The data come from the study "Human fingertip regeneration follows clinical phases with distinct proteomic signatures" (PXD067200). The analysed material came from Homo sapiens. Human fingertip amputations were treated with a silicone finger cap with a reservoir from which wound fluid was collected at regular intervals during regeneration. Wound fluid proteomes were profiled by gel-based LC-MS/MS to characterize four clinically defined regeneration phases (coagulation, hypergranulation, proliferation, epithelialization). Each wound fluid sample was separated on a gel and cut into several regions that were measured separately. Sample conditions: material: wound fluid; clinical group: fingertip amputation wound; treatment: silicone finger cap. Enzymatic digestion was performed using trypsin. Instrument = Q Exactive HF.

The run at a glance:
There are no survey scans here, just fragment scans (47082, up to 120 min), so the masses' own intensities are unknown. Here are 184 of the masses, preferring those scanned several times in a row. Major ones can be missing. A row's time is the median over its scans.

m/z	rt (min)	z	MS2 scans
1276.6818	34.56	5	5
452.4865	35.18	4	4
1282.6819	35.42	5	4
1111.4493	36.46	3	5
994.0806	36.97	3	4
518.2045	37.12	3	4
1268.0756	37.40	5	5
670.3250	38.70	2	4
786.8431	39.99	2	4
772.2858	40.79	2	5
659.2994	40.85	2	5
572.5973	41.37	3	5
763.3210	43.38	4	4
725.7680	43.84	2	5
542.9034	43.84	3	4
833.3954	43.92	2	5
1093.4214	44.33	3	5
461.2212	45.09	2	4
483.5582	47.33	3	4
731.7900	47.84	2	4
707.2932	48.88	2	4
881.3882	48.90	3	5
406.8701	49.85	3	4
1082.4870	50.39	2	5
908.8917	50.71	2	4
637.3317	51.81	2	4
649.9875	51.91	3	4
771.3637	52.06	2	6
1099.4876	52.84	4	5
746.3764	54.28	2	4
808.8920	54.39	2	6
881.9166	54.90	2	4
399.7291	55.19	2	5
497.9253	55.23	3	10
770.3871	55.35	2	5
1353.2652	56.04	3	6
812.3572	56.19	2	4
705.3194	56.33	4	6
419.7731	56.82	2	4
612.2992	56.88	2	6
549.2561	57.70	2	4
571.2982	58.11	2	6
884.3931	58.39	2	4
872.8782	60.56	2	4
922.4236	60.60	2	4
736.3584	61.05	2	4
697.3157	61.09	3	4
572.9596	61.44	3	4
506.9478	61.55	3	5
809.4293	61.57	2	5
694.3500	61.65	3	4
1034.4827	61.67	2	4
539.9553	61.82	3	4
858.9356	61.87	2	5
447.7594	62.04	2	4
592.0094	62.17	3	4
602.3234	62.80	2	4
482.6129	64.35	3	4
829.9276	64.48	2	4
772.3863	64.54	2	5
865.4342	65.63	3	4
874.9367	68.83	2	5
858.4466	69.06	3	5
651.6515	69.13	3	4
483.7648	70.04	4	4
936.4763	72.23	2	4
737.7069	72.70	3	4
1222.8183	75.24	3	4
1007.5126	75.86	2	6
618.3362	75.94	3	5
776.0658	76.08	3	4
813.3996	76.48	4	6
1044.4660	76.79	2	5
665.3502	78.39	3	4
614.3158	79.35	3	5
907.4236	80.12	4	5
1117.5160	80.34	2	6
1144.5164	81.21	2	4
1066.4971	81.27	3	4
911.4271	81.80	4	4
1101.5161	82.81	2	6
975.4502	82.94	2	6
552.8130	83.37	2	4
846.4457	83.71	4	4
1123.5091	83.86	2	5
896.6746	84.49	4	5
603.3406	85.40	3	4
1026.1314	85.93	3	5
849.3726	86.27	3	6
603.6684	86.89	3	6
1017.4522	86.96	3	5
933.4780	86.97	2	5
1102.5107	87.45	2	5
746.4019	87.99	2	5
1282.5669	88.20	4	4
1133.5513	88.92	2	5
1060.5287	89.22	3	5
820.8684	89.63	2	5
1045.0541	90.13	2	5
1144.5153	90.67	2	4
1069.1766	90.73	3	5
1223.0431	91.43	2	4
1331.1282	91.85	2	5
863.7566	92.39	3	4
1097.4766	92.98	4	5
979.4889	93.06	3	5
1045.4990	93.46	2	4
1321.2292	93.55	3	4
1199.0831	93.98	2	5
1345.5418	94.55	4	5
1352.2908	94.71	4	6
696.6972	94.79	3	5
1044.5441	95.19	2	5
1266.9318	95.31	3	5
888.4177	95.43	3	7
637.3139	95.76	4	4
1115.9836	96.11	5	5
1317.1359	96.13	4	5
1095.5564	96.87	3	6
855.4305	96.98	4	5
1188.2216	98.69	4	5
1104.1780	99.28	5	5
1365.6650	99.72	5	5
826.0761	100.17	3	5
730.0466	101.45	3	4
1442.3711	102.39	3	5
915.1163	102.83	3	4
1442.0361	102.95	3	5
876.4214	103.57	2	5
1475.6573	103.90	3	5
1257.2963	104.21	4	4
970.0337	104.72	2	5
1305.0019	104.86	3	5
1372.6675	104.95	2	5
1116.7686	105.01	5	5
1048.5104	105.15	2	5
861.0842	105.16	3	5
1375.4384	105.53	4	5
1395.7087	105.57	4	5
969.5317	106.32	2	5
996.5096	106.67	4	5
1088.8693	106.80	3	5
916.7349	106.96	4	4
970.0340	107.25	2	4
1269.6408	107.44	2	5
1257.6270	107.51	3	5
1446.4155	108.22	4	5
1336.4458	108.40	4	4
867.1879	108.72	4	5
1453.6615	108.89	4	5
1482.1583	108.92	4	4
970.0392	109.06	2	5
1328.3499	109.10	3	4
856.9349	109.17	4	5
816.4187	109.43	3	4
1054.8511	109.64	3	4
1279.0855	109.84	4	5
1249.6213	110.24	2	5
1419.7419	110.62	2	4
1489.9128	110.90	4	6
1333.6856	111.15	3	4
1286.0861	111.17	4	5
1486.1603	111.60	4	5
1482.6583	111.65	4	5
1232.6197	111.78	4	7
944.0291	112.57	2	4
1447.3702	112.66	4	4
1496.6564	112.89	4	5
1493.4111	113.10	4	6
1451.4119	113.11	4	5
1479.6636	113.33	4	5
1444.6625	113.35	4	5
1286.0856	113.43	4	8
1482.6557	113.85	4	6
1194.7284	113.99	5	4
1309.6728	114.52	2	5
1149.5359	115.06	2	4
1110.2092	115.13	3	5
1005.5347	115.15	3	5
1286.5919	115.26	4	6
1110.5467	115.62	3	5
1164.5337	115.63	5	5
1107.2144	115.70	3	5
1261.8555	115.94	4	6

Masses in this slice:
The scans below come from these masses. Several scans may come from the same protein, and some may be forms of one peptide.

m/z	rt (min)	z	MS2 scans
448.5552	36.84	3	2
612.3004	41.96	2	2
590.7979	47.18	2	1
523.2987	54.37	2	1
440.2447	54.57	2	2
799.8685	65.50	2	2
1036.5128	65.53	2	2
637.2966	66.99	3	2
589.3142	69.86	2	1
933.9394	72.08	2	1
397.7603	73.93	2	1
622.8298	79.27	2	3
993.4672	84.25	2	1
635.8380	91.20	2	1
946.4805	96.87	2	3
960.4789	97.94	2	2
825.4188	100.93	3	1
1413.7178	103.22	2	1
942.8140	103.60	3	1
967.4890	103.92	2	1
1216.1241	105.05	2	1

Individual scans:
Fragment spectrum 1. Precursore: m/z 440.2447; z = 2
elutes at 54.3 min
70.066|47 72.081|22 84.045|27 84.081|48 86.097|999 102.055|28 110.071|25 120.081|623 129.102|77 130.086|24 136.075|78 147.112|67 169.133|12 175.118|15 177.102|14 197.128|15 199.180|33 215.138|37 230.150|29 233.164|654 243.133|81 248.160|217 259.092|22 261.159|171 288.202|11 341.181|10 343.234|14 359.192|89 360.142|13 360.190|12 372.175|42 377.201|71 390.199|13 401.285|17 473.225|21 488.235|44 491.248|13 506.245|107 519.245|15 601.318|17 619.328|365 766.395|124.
Peptide call: LFLEETK - confident
Protein: Apolipoprotein B-100 (APOB, P04114)
Fragment assignments: y1 = 147.112 | y2 = 248.160 | y3 = 377.201 | y4 = 506.245 | y5 = 619.328 | y6 = 766.395 | b2 = 261.159 | y1-H2O = 129.102 | y1-NH3 = 130.086 | y2-H2O = 230.150 | y3-H2O = 359.192 | y4-H2O = 488.235 | y5-H2O = 601.318 | a2 = 233.164 | internal LE-CO = 215.138 | internal LE = 243.133 | internal EE = 259.092 | internal EET = 360.142 | internal LEE = 372.175 | internal FLE = 390.199 | internal LEET = 473.225 | internal FLEE = 519.245 | Imm-E-H2O = 84.045 | Imm-K-NH3 = 84.081 | Imm-L/I = 86.097 | Imm-E = 102.055 | Imm-F = 120.081

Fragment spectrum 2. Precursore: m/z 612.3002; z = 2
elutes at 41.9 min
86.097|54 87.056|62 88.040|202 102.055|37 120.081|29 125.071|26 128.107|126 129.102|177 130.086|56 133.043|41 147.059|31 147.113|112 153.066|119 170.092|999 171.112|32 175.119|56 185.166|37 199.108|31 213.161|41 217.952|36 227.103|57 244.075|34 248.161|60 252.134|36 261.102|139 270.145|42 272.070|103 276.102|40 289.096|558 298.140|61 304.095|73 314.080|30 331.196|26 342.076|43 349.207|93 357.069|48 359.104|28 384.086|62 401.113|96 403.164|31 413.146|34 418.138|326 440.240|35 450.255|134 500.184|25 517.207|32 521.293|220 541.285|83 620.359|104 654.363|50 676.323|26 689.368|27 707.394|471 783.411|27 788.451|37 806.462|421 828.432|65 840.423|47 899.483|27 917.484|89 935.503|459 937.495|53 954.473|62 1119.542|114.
Peptide call: (carb)-NMEVSVATTTK - unlikely
Protein: Apolipoprotein B-100 (APOB, P04114), if the peptide is right
Fragment assignments: y1 = 147.113 | y2 = 248.161 | y3 = 349.207 | y4 = 450.255 | y5 = 521.293 | y6 = 620.359 | y7 = 707.394 | y8 = 806.462 | y9 = 935.503 | b2 = 289.096 | b3 = 418.138 | b4 = 517.207 | y1-H2O = 129.102 | y1-NH3 = 130.086 | y3-H2O = 331.196 | y8-H2O = 788.451 | y9-H2O = 917.484 | b2-NH3 = 272.070 | b3-NH3 = 401.113 | b4-NH3 = 500.184 | a2 = 261.102 | internal VA = 171.112 | Imm-N = 87.056 | Imm-E = 102.055

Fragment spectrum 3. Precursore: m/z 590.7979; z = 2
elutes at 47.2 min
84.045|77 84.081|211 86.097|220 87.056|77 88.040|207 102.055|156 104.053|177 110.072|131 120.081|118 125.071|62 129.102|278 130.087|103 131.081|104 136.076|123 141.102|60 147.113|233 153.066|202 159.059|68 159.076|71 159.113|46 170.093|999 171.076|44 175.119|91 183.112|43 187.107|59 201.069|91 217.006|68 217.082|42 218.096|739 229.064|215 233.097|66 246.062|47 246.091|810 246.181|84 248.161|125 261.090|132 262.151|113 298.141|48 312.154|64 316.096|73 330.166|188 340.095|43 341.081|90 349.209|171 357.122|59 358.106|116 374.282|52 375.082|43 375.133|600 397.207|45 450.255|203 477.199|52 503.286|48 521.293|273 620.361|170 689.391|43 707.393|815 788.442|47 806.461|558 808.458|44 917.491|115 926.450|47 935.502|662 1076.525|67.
Peptide call: NMEVSVATTTK - confident
Protein: Apolipoprotein B-100 (APOB, P04114)
Fragment assignments: y1 = 147.113 | y2 = 248.161 | y3 = 349.209 | y4 = 450.255 | y5 = 521.293 | y6 = 620.361 | y7 = 707.393 | y8 = 806.461 | y9 = 935.502 | b2 = 246.091 | b3 = 375.133 | y1-H2O = 129.102 | y1-NH3 = 130.087 | y5-H2O = 503.286 | y9-H2O = 917.491 | b2-NH3 = 229.064 | b3-H2O = 357.122 | b3-NH3 = 358.106 | a1 = 87.056 | a2 = 218.096 | internal VS-CO = 159.113 | internal VS = 187.107 | internal ME-CO = 233.097 | internal ME = 261.090 | Imm-E-H2O = 84.045 | Imm-K-NH3 = 84.081 | Imm-E = 102.055 | Imm-M = 104.053

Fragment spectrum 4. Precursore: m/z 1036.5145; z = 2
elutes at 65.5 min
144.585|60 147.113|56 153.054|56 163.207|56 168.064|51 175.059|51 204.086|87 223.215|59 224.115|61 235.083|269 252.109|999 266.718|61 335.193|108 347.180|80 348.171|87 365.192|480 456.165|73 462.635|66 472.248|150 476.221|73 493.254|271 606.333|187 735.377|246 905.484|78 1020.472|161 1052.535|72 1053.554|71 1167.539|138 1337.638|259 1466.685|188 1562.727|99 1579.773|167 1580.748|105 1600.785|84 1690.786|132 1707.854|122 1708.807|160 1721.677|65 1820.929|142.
Peptide call: NHLQLEGLFFTNGEHTSK - confident
Protein: Apolipoprotein B-100 (APOB, P04114)
Fragment assignments: y1 = 147.113 | y3 = 335.193 | y4 = 472.248 | y9 = 1020.472 | y10 = 1167.539 | y12 = 1337.638 | y13 = 1466.685 | y14 = 1579.773 | y15 = 1707.854 | y16 = 1820.929 | b2 = 252.109 | b3 = 365.192 | b4 = 493.254 | b5 = 606.333 | b6 = 735.377 | b8 = 905.484 | b9 = 1052.535 | b14 = 1600.785 | y14-NH3 = 1562.727 | y15-NH3 = 1690.786 | b2-NH3 = 235.083 | b3-H2O = 347.180 | b3-NH3 = 348.171 | b4-NH3 = 476.221 | a2 = 224.115

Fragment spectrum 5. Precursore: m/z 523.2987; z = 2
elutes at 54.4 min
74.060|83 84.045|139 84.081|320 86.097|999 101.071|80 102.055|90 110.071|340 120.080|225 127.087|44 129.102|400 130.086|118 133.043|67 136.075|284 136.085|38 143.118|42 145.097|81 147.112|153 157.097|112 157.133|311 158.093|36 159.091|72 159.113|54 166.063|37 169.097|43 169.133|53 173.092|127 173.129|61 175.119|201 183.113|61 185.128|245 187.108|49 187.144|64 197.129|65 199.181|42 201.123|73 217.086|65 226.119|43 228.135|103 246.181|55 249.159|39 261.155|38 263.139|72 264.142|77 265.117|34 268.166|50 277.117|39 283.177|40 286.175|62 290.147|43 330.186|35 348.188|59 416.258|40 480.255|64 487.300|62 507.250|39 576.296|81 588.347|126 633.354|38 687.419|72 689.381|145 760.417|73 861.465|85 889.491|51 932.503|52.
Peptide call: LATALS(fo)LSNK - probable
Protein: Apolipoprotein B-100 (APOB, P04114)
Fragment assignments: y1 = 147.112 | y2 = 261.155 | y3 = 348.188 | y5 = 576.296 | y6 = 689.381 | y7 = 760.417 | y8 = 861.465 | y9 = 932.503 | b2 = 185.128 | b3 = 286.175 | y1-H2O = 129.102 | y1-NH3 = 130.086 | b3-H2O = 268.166 | a2 = 157.133 | Imm-T = 74.060 | Imm-K-NH3 = 84.081 | Imm-L/I = 86.097

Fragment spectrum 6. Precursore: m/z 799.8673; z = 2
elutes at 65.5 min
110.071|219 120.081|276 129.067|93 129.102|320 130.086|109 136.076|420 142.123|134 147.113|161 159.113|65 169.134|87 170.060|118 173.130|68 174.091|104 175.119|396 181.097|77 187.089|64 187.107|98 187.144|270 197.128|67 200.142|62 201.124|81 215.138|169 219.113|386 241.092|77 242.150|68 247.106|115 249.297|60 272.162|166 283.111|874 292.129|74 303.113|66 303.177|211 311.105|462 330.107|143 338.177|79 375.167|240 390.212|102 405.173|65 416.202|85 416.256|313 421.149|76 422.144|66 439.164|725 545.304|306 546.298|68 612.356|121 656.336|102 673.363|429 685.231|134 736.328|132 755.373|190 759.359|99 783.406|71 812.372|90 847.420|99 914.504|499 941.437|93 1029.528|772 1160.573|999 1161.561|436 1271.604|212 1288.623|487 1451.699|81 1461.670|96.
Peptide call: M(ox)YQMDIQQELQR - confident
Protein: Apolipoprotein B-100 (APOB, P04114)
Fragment assignments: y1 = 175.119 | y2 = 303.177 | y4 = 545.304 | y5 = 673.363 | y7 = 914.504 | y8 = 1029.528 | y9 = 1160.573 | y10 = 1288.623 | y11 = 1451.699 | b2 = 311.105 | b3 = 439.164 | b5 = 685.231 | y5-NH3 = 656.336 | y6-H2O = 783.406 | y10-NH3 = 1271.604 | b2-CH4SO = 247.106 | b3-CH4SO = 375.167 | b3-H2O = 421.149 | a2 = 283.111 | internal IQ = 242.150 | internal YQ = 292.129 | Imm-Y = 136.076

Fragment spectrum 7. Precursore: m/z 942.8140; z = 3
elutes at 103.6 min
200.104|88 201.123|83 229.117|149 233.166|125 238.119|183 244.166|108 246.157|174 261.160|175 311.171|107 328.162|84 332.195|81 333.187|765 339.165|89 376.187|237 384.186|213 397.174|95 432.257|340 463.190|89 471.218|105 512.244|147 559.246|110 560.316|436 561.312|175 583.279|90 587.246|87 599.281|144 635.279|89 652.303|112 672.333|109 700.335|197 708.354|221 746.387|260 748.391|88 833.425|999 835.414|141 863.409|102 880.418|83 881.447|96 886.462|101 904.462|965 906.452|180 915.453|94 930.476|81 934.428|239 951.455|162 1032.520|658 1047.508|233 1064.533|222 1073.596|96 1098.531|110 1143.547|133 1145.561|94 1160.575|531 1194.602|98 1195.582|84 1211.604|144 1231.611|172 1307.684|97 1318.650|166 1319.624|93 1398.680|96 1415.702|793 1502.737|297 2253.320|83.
Peptide call: IDFLNNYALFLSPSAQQASWQVSAR - confident
Protein: Apolipoprotein B-100 (APOB, P04114)
Fragment assignments: y2 = 246.157 | y3 = 333.187 | y4 = 432.257 | y5 = 560.316 | y6 = 746.387 | y7 = 833.425 | y8 = 904.462 | y9 = 1032.520 | y10 = 1160.575 | y11 = 1231.611 | y12 = 1318.650 | y13 = 1415.702 | y13(2+) = 708.354 | y14 = 1502.737 | b2 = 229.117 | b3 = 376.187 | b7 = 880.418 | b8 = 951.455 | b9 = 1064.533 | b10 = 1211.604 | y8-H2O = 886.462 | y10-NH3 = 1143.547 | y13-NH3 = 1398.680 | b6-NH3 = 700.335 | b8-NH3 = 934.428 | b9-NH3 = 1047.508 | b11-NH3 = 1307.684 | a2 = 201.123 | internal AQ = 200.104 | internal FL-CO = 233.166 | internal FL = 261.160 | internal AQQ = 328.162 | internal ALF = 332.195 | internal PSAQ = 384.186 | internal NNYA = 463.190 | internal PSAQQ = 512.244 | internal PSAQQA = 583.279

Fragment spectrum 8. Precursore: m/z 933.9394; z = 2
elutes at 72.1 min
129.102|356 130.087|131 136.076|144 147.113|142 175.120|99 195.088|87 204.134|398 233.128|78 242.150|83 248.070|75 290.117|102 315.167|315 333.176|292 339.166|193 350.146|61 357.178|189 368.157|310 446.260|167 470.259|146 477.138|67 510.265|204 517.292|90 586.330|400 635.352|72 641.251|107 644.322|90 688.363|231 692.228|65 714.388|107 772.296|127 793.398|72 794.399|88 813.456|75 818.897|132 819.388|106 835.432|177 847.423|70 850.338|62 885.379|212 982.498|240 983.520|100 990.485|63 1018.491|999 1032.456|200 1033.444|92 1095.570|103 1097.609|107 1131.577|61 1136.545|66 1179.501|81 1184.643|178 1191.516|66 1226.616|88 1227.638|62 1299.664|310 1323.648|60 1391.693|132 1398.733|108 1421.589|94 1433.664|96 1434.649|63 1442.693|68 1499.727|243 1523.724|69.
Peptide call: TEHGSEMLFFGNAIEGK - confident
Protein: Apolipoprotein B-100 (APOB, P04114)
Fragment assignments: y1 = 147.113 | y2 = 204.134 | y3 = 333.176 | y4 = 446.260 | y5 = 517.292 | y7 = 688.363 | y8 = 835.432 | y9 = 982.498 | y10 = 1095.570 | y11 = 1226.616 | y13 = 1442.693 | y14 = 1499.727 | y15(2+) = 818.897 | b3 = 368.157 | b6 = 641.251 | b7 = 772.296 | b8 = 885.379 | b9 = 1032.456 | b10 = 1179.501 | b13 = 1421.589 | y1-H2O = 129.102 | y1-NH3 = 130.087 | y3-H2O = 315.167 | b3-H2O = 350.146 | internal HG = 195.088
Probable co-eluting peptide: SC(cam)DNPYIPNGDYSPLR (2+, m/z 934.42): y1 = 175.120 | b2 = 248.070 | b4 = 477.138 | y5 = 635.352 | b7 = 850.338 | y9 = 1018.491 | y10 = 1131.577 | y12 = 1391.693

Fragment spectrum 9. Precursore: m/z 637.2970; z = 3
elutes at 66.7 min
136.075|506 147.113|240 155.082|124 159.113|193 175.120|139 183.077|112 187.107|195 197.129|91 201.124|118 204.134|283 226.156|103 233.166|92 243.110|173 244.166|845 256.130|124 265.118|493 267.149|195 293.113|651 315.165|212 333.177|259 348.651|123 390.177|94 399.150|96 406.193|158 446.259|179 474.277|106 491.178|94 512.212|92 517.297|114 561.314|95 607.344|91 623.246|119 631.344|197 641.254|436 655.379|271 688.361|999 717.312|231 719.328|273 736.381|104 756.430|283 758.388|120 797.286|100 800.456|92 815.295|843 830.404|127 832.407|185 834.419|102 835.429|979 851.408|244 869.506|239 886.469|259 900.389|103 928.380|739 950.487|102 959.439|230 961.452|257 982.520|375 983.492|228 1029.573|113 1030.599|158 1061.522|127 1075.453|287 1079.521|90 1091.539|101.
Peptide call: no reliable match

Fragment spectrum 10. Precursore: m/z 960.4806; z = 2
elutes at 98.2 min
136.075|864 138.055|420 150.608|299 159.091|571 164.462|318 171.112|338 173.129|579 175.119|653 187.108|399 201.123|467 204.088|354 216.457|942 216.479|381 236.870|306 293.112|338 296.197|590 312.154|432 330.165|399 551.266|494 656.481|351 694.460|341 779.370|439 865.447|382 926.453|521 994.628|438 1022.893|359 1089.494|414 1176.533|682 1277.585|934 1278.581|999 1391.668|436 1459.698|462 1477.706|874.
Peptide call: LSLESLTSYFS(fo)IESSTK - likely
Protein: Apolipoprotein B-100 (APOB, P04114), if the peptide is right
Fragment assignments: y5 = 551.266 | y7 = 779.370 | y8 = 926.453 | y9 = 1089.494 | y10 = 1176.533 | y11 = 1277.585 | y13 = 1477.706 | b2 = 201.123 | y13-H2O = 1459.698 | b3-H2O = 296.197 | a2 = 173.129 | internal SLE-H2O = 312.154 | internal SLE = 330.165 | Imm-Y = 136.075 | y11 13C = 1278.581

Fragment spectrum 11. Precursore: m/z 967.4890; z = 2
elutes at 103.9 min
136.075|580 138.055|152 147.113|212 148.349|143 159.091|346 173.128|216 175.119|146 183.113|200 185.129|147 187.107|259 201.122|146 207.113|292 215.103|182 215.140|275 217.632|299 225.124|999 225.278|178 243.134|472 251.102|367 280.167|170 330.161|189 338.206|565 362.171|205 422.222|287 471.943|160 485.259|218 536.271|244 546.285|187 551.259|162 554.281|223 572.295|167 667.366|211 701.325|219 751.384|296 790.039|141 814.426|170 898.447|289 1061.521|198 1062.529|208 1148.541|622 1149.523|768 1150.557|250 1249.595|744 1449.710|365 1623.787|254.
Peptide call: (ac)-LSLESLTSYFSIESSTK - probable
Protein: Apolipoprotein B-100 (APOB, P04114)
Fragment assignments: y1 = 147.113 | y4 = 422.222 | y5 = 551.259 | y7 = 751.384 | y8 = 898.447 | y9 = 1061.521 | y10 = 1148.541 | y11 = 1249.595 | y13 = 1449.710 | b2 = 243.134 | b4 = 485.259 | b5 = 572.295 | b2-H2O = 225.124 | b3-H2O = 338.206 | b5-H2O = 554.281 | b6-H2O = 667.366 | a2 = 215.140 | internal SL-CO = 173.128 | internal SL-H2O = 183.113 | internal SL = 201.122 | internal SY = 251.102 | Imm-Y = 136.075 | y9 13C = 1062.529

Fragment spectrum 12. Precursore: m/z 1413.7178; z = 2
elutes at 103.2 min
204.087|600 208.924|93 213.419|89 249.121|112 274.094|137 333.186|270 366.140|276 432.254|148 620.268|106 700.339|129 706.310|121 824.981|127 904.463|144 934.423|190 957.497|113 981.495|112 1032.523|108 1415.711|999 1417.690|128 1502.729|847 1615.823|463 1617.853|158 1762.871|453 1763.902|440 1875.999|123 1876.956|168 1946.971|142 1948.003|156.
Same neutral mass as scan 7, in a different charge state and at about the same time. The peaks in common include scan 7's y3, y4, y8, y9, y13 and y14.
Peptide call: IDFLNNYALFLSPSAQQASWQVSAR - probable
Protein: Apolipoprotein B-100 (APOB, P04114)
Fragment assignments: y3 = 333.186 | y4 = 432.254 | y8 = 904.463 | y9 = 1032.523 | y13 = 1415.711 | y14 = 1502.729 | y15 = 1615.823 | y16 = 1762.871 | y17 = 1875.999 | y18 = 1946.971 | b6-NH3 = 700.339 | b8-NH3 = 934.423

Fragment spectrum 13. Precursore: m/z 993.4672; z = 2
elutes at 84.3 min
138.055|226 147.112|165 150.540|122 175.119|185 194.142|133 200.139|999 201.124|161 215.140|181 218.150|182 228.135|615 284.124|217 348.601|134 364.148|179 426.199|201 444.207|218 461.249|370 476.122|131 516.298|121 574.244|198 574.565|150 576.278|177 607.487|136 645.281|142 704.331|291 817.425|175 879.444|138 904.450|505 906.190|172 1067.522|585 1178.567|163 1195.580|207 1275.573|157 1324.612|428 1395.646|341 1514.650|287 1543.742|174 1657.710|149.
Peptide call: NLTDFAEQYSIQD(cam)WAK - unlikely
Protein: Apolipoprotein B-100 (APOB, P04114), if the peptide is right
Fragment assignments: y1 = 147.112 | y2 = 218.150 | y4 = 576.278 | y5 = 704.331 | y6 = 817.425 | y7 = 904.450 | y8 = 1067.522 | y9 = 1195.580 | y10 = 1324.612 | y11 = 1395.646 | b2 = 228.135 | b4 = 444.207 | y2-NH3 = 201.124 | y9-NH3 = 1178.567 | b4-H2O = 426.199 | b5-NH3 = 574.244 | b6-NH3 = 645.281 | a2 = 200.139 | internal LT = 215.140 | internal TDF = 364.148

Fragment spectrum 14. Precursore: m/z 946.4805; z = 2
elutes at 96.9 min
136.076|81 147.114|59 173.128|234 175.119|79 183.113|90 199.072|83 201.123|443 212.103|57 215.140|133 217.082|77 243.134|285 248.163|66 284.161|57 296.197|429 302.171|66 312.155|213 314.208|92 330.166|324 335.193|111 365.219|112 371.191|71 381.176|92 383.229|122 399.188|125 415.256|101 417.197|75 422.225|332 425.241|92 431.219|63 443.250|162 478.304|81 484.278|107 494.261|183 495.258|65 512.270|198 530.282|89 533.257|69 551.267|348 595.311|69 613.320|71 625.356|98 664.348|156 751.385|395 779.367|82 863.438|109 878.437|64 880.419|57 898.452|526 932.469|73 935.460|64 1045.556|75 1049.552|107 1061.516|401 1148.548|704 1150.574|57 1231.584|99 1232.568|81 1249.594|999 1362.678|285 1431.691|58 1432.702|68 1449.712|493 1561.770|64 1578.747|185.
Compared with scan 11, this peptide measures about 42.02 Da lighter. Shared peaks include that scan's y4, y5, y7, y8, y9, y10, y11 and y13. Moved by the same mass: scan 11's b2 to 201.123, b4 to 443.250, b5 to 530.282.
Peptide call: LSLESLTSYFSIESSTK - confident
Protein: Apolipoprotein B-100 (APOB, P04114)
Fragment assignments: y1 = 147.114 | y2 = 248.163 | y3 = 335.193 | y4 = 422.225 | y5 = 551.267 | y6 = 664.348 | y7 = 751.385 | y8 = 898.452 | y9 = 1061.516 | y10 = 1148.548 | y11 = 1249.594 | y12 = 1362.678 | y13 = 1449.712 | y14 = 1578.747 | b2 = 201.123 | b3 = 314.208 | b4 = 443.250 | b5 = 530.282 | y5-H2O = 533.257 | y11-H2O = 1231.584 | y11-NH3 = 1232.568 | y13-H2O = 1431.691 | b2-H2O = 183.113 | b3-H2O = 296.197 | b4-H2O = 425.241 | b5-H2O = 512.270 | b6-H2O = 625.356 | a2 = 173.128 | a4 = 415.256 | internal ES-H2O = 199.072 | internal LT = 215.140 | internal ES = 217.082 | internal LE = 243.134 | internal SLT-H2O = 284.161 | internal SLT = 302.171 | internal SLE-H2O = 312.155 | internal SLE = 330.166 | internal SLES = 417.197 | Imm-Y = 136.076 | y13-H2O 13C = 1432.702

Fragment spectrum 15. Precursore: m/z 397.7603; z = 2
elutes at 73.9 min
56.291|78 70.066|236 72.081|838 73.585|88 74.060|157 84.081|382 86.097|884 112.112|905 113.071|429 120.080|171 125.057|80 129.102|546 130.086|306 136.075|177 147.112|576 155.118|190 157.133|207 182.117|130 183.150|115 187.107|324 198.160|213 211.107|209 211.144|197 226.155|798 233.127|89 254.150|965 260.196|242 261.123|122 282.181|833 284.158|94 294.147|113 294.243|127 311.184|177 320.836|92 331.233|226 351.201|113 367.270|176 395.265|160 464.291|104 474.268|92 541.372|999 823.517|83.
Peptide call: (+26)-INPLALK - probable
Protein: Apolipoprotein B-100 (APOB, P04114)
Fragment assignments: y1 = 147.112 | y2 = 260.196 | y3 = 331.233 | y5 = 541.372 | b2 = 254.150 | b3 = 351.201 | b4 = 464.291 | y1-H2O = 129.102 | y1-NH3 = 130.086 | a1 = 112.112 | a2 = 226.155 | internal PL-CO = 183.150 | internal PL = 211.144 | internal PLA = 282.181 | internal PLAL = 395.265 | Imm-P = 70.066 | Imm-K-NH3 = 84.081 | Imm-L/I = 86.097

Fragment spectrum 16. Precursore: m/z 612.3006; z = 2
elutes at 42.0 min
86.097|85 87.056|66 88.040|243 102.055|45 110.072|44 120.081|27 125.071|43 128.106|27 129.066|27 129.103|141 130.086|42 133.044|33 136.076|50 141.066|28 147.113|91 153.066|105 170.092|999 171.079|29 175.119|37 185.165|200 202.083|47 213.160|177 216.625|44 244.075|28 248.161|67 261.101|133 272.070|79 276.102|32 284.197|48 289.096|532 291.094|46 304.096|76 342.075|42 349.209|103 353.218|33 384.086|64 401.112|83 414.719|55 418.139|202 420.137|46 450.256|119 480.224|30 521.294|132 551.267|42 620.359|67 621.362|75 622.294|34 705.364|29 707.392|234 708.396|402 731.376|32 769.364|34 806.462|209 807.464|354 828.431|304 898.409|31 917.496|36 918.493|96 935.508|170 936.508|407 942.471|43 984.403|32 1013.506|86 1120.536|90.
Relative to scan 3, this peptide measures about 43.01 Da heavier. Recurring here: scan 3's y2, y3, y4, y5, y6, y7, y8 and y9. Shifted by that mass: scan 3's b2 to 289.096, b3 to 418.139.
Peptide call: (carb)-NMEVSVATTTK - possible
Protein: Apolipoprotein B-100 (APOB, P04114), if the peptide is right
Fragment assignments: y1 = 147.113 | y2 = 248.161 | y3 = 349.209 | y4 = 450.256 | y5 = 521.294 | y6 = 620.359 | y7 = 707.392 | y8 = 806.462 | y9 = 935.508 | b2 = 289.096 | b3 = 418.139 | y1-H2O = 129.103 | y1-NH3 = 130.086 | y9-H2O = 917.496 | b2-NH3 = 272.070 | b3-NH3 = 401.112 | a2 = 261.101 | Imm-N = 87.056 | Imm-E = 102.055

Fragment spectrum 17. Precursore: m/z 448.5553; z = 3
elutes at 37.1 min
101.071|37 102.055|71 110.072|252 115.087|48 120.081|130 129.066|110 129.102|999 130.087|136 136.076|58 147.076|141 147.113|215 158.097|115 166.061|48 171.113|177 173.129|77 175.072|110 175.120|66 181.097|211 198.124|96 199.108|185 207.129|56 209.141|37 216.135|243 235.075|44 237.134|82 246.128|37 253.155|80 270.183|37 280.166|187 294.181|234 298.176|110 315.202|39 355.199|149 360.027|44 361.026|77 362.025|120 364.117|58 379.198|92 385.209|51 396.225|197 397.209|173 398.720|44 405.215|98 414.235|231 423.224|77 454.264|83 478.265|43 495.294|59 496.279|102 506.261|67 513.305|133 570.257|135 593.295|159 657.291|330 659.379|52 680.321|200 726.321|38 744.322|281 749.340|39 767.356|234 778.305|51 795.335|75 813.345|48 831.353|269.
Peptide call: SKPTVSSSM(ox)EFK - confident
Protein: Apolipoprotein B-100 (APOB, P04114)
Fragment assignments: y1 = 147.113 | y2 = 294.181 | y3 = 423.224 | y4 = 570.257 | y5 = 657.291 | y6 = 744.322 | y7 = 831.353 | b2 = 216.135 | b4 = 414.235 | b5 = 513.305 | y1-H2O = 129.102 | y1-NH3 = 130.087 | y3-H2O = 405.215 | y4-CH4SO = 506.261 | y5-CH4SO = 593.295 | y6-CH4SO = 680.321 | y6-H2O = 726.321 | y7-CH4SO = 767.356 | y7-H2O = 813.345 | b2-H2O = 198.124 | b2-NH3 = 199.108 | b4-H2O = 396.225 | b4-NH3 = 397.209 | b5-H2O = 495.294 | b5-NH3 = 496.279 | internal SS-CO = 147.076 | internal SS = 175.072 | internal SM(ox) = 235.075 | internal PTV-H2O = 280.166 | internal PTV = 298.176 | internal SM(ox)E = 364.117 | internal PTVS = 385.209 | Imm-E = 102.055 | Imm-F = 120.081

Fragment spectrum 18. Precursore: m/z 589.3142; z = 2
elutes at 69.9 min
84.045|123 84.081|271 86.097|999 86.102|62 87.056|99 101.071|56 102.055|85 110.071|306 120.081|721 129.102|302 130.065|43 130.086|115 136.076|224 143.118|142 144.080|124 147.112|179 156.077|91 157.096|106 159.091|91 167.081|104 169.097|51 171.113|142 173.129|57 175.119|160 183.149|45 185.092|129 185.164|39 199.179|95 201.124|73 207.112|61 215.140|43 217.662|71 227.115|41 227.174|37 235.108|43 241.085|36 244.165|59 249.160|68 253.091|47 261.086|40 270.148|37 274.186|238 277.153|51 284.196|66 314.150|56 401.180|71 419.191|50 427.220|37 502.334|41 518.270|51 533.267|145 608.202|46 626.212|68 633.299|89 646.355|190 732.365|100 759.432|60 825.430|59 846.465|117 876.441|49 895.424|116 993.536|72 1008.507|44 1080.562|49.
Peptide call: PSFSILGSDVR - confident
Protein: Apolipoprotein B-100 (APOB, P04114)
Fragment assignments: y1 = 175.119 | y2 = 274.186 | y5 = 533.267 | y6 = 646.355 | y7 = 759.432 | y8 = 846.465 | y9 = 993.536 | y10 = 1080.562 | b2 = 185.092 | b4 = 419.191 | b2-H2O = 167.081 | b3-H2O = 314.150 | b4-H2O = 401.180 | a2 = 157.096 | internal LG-CO = 143.118 | internal LG = 171.113 | internal SI-CO = 173.129 | internal IL-CO = 199.179 | internal SI = 201.124 | internal SF-CO = 207.112 | internal IL = 227.174 | internal SF = 235.108 | internal ILG = 284.196 | Imm-L/I = 86.097 | Imm-F = 120.081

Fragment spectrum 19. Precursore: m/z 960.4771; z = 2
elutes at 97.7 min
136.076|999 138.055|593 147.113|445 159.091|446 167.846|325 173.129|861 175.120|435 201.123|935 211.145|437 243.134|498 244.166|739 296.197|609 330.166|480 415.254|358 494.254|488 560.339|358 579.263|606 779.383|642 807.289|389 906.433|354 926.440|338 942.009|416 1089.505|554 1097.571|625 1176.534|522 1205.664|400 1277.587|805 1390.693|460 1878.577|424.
Peptide call: LSLESLTSYFSIES(fo)STK - unlikely; or LSLESLTSYFSIESS(fo)TK - unlikely; or LSLESLTSYFSIESST(fo)K - unlikely
Same sequence; the site is what is uncertain.
Protein: Apolipoprotein B-100 (APOB, P04114)
Fragment assignments under the best match: y1 = 147.113 | y5 = 579.263 | y7 = 779.383 | y8 = 926.440 | y9 = 1089.505 | y10 = 1176.534 | y11 = 1277.587 | y12 = 1390.693 | b2 = 201.123 | b3-H2O = 296.197 | a2 = 173.129 | internal LE = 243.134 | internal SLE = 330.166 | Imm-Y = 136.076

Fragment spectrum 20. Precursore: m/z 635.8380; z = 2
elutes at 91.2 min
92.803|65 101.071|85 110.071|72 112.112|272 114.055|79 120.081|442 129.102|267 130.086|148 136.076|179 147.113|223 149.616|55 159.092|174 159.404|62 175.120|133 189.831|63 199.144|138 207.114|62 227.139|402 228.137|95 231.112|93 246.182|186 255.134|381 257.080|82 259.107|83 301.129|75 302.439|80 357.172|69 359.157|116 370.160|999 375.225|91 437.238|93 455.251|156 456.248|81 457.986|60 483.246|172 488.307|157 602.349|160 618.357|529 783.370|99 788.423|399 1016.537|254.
Peptide call: (+26)-IDDIWNLEVK - probable
Protein: Apolipoprotein B-100 (APOB, P04114)
Fragment assignments: y1 = 147.113 | y2 = 246.182 | y3 = 375.225 | y4 = 488.307 | y5 = 602.349 | y6 = 788.423 | y8 = 1016.537 | b2 = 255.134 | b3 = 370.160 | b4 = 483.246 | b6 = 783.370 | y1-H2O = 129.102 | y1-NH3 = 130.086 | a1 = 112.112 | a2 = 227.139 | a4 = 455.251 | internal WN = 301.129 | internal NLEV = 456.248 | Imm-W = 159.092

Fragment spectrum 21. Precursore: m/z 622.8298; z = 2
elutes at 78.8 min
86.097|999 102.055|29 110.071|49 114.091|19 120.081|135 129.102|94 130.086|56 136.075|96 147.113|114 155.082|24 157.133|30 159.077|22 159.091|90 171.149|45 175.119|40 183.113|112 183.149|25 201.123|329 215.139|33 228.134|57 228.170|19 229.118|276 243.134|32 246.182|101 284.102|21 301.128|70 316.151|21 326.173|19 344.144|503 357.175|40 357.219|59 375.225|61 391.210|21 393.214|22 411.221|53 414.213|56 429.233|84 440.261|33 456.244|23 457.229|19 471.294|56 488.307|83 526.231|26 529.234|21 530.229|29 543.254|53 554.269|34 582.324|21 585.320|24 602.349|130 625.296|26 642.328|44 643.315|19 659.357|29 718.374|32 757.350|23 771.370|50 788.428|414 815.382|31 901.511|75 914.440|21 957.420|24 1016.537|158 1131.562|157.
Compared with scan 20, this peptide measures about 26.02 Da lighter. Shared peaks include that scan's y1, y2, y3, y4, y5, y6 and y8. Moved by the same mass: scan 20's b2 to 229.118, b3 to 344.144, b4 to 457.229, b6 to 757.350.
Peptide call: IDDIWNLEVK - confident
Protein: Apolipoprotein B-100 (APOB, P04114)
Fragment assignments: y1 = 147.113 | y2 = 246.182 | y3 = 375.225 | y4 = 488.307 | y5 = 602.349 | y6 = 788.428 | y7 = 901.511 | y8 = 1016.537 | y9 = 1131.562 | b2 = 229.118 | b3 = 344.144 | b4 = 457.229 | b6 = 757.350 | y1-H2O = 129.102 | y1-NH3 = 130.086 | y2-H2O = 228.170 | y5-NH3 = 585.320 | b5-H2O = 625.296 | a2 = 201.123 | a3 = 316.151 | a4 = 429.233 | internal LE-CO = 215.139 | internal NL = 228.134 | internal LE = 243.134 | internal WN = 301.128 | internal NLE = 357.175 | internal IWN = 414.213 | internal NLEV = 456.244 | internal WNLE = 543.254 | Imm-L/I = 86.097 | Imm-E = 102.055 | Imm-W = 159.091

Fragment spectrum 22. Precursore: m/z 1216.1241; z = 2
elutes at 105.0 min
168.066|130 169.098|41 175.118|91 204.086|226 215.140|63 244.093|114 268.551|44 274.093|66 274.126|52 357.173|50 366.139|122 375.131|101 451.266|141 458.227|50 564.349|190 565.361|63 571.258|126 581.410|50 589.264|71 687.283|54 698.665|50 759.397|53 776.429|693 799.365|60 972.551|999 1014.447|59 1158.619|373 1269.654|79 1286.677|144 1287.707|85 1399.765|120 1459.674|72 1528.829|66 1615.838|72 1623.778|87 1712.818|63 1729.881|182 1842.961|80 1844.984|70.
Peptide call: TIDQMLNSELQWPVPDIYLR - confident
Protein: Apolipoprotein B-100 (APOB, P04114)
Fragment assignments: y1 = 175.118 | y3 = 451.266 | y4 = 564.349 | y6 = 776.429 | y8 = 972.551 | y9 = 1158.619 | y10 = 1286.677 | y11 = 1399.765 | y12 = 1528.829 | y13 = 1615.838 | y14 = 1729.881 | y15 = 1842.961 | b2 = 215.140 | b4 = 458.227 | b5 = 589.264 | b12 = 1459.674 | y6-NH3 = 759.397 | y10-NH3 = 1269.654 | b5-H2O = 571.258 | b7-NH3 = 799.365 | b9-H2O = 1014.447 | internal DQ = 244.093 | internal IDQ = 357.173 | internal DQM = 375.131

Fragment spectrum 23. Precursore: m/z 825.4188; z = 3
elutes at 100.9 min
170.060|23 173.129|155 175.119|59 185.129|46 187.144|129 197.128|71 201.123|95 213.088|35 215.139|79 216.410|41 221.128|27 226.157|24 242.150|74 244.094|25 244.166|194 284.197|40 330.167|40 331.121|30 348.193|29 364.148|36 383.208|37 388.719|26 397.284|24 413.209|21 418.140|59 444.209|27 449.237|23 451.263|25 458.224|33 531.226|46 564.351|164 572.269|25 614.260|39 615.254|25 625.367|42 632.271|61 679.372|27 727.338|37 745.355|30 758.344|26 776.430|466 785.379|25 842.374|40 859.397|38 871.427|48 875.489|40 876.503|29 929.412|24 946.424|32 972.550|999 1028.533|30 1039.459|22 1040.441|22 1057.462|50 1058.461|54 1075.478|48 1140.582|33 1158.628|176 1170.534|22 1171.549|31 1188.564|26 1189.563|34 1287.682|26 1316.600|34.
Peptide call: no reliable match

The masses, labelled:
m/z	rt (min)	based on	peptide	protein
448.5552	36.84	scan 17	SKPTVSSSM(ox)EFK	APOB
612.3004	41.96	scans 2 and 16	(carb)-NMEVSVATTTK (uncertain)	APOB, if the peptide is right
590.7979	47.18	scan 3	NMEVSVATTTK	APOB
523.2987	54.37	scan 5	LATALS(fo)LSNK	APOB
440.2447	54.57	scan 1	LFLEETK	APOB
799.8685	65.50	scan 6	M(ox)YQMDIQQELQR	APOB
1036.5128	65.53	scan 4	NHLQLEGLFFTNGEHTSK	APOB
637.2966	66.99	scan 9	unassigned	-
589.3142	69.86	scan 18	PSFSILGSDVR	APOB
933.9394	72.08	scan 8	TEHGSEMLFFGNAIEGK	APOB
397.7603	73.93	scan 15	(+26)-INPLALK	APOB
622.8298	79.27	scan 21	IDDIWNLEVK	APOB
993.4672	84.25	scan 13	NLTDFAEQYSIQD(cam)WAK (only a guess)	APOB, if the peptide is right
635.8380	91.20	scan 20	(+26)-IDDIWNLEVK	APOB
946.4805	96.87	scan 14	LSLESLTSYFSIESSTK	APOB
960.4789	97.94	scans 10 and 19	LSLESLTSYFS(fo)IESSTK (uncertain)	APOB, if the peptide is right
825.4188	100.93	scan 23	unassigned	-
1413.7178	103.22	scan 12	IDFLNNYALFLSPSAQQASWQVSAR	APOB
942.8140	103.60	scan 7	IDFLNNYALFLSPSAQQASWQVSAR	APOB
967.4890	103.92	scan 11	(ac)-LSLESLTSYFSIESSTK	APOB
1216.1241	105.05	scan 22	TIDQMLNSELQWPVPDIYLR	APOB

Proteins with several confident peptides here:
- Scans 1, 3, 4, 5, 6, 7, 8, 11, 12, 14, 15, 17, 18, 19, 20, 21 and 22: 13 peptides of Apolipoprotein B-100 (APOB, P04114). These scans cover residues 2468-2474, 2523-2534, 2675-2694, 2819-2825, 2837-2853, 3068-3092, 3281-3291, 3395-3404, 3420-3430, 3450-3461, 3481-3497, 3538-3547 and 3569-3586 of its 4563 residues. Scans 2, 10, 13 and 16 may belong here too.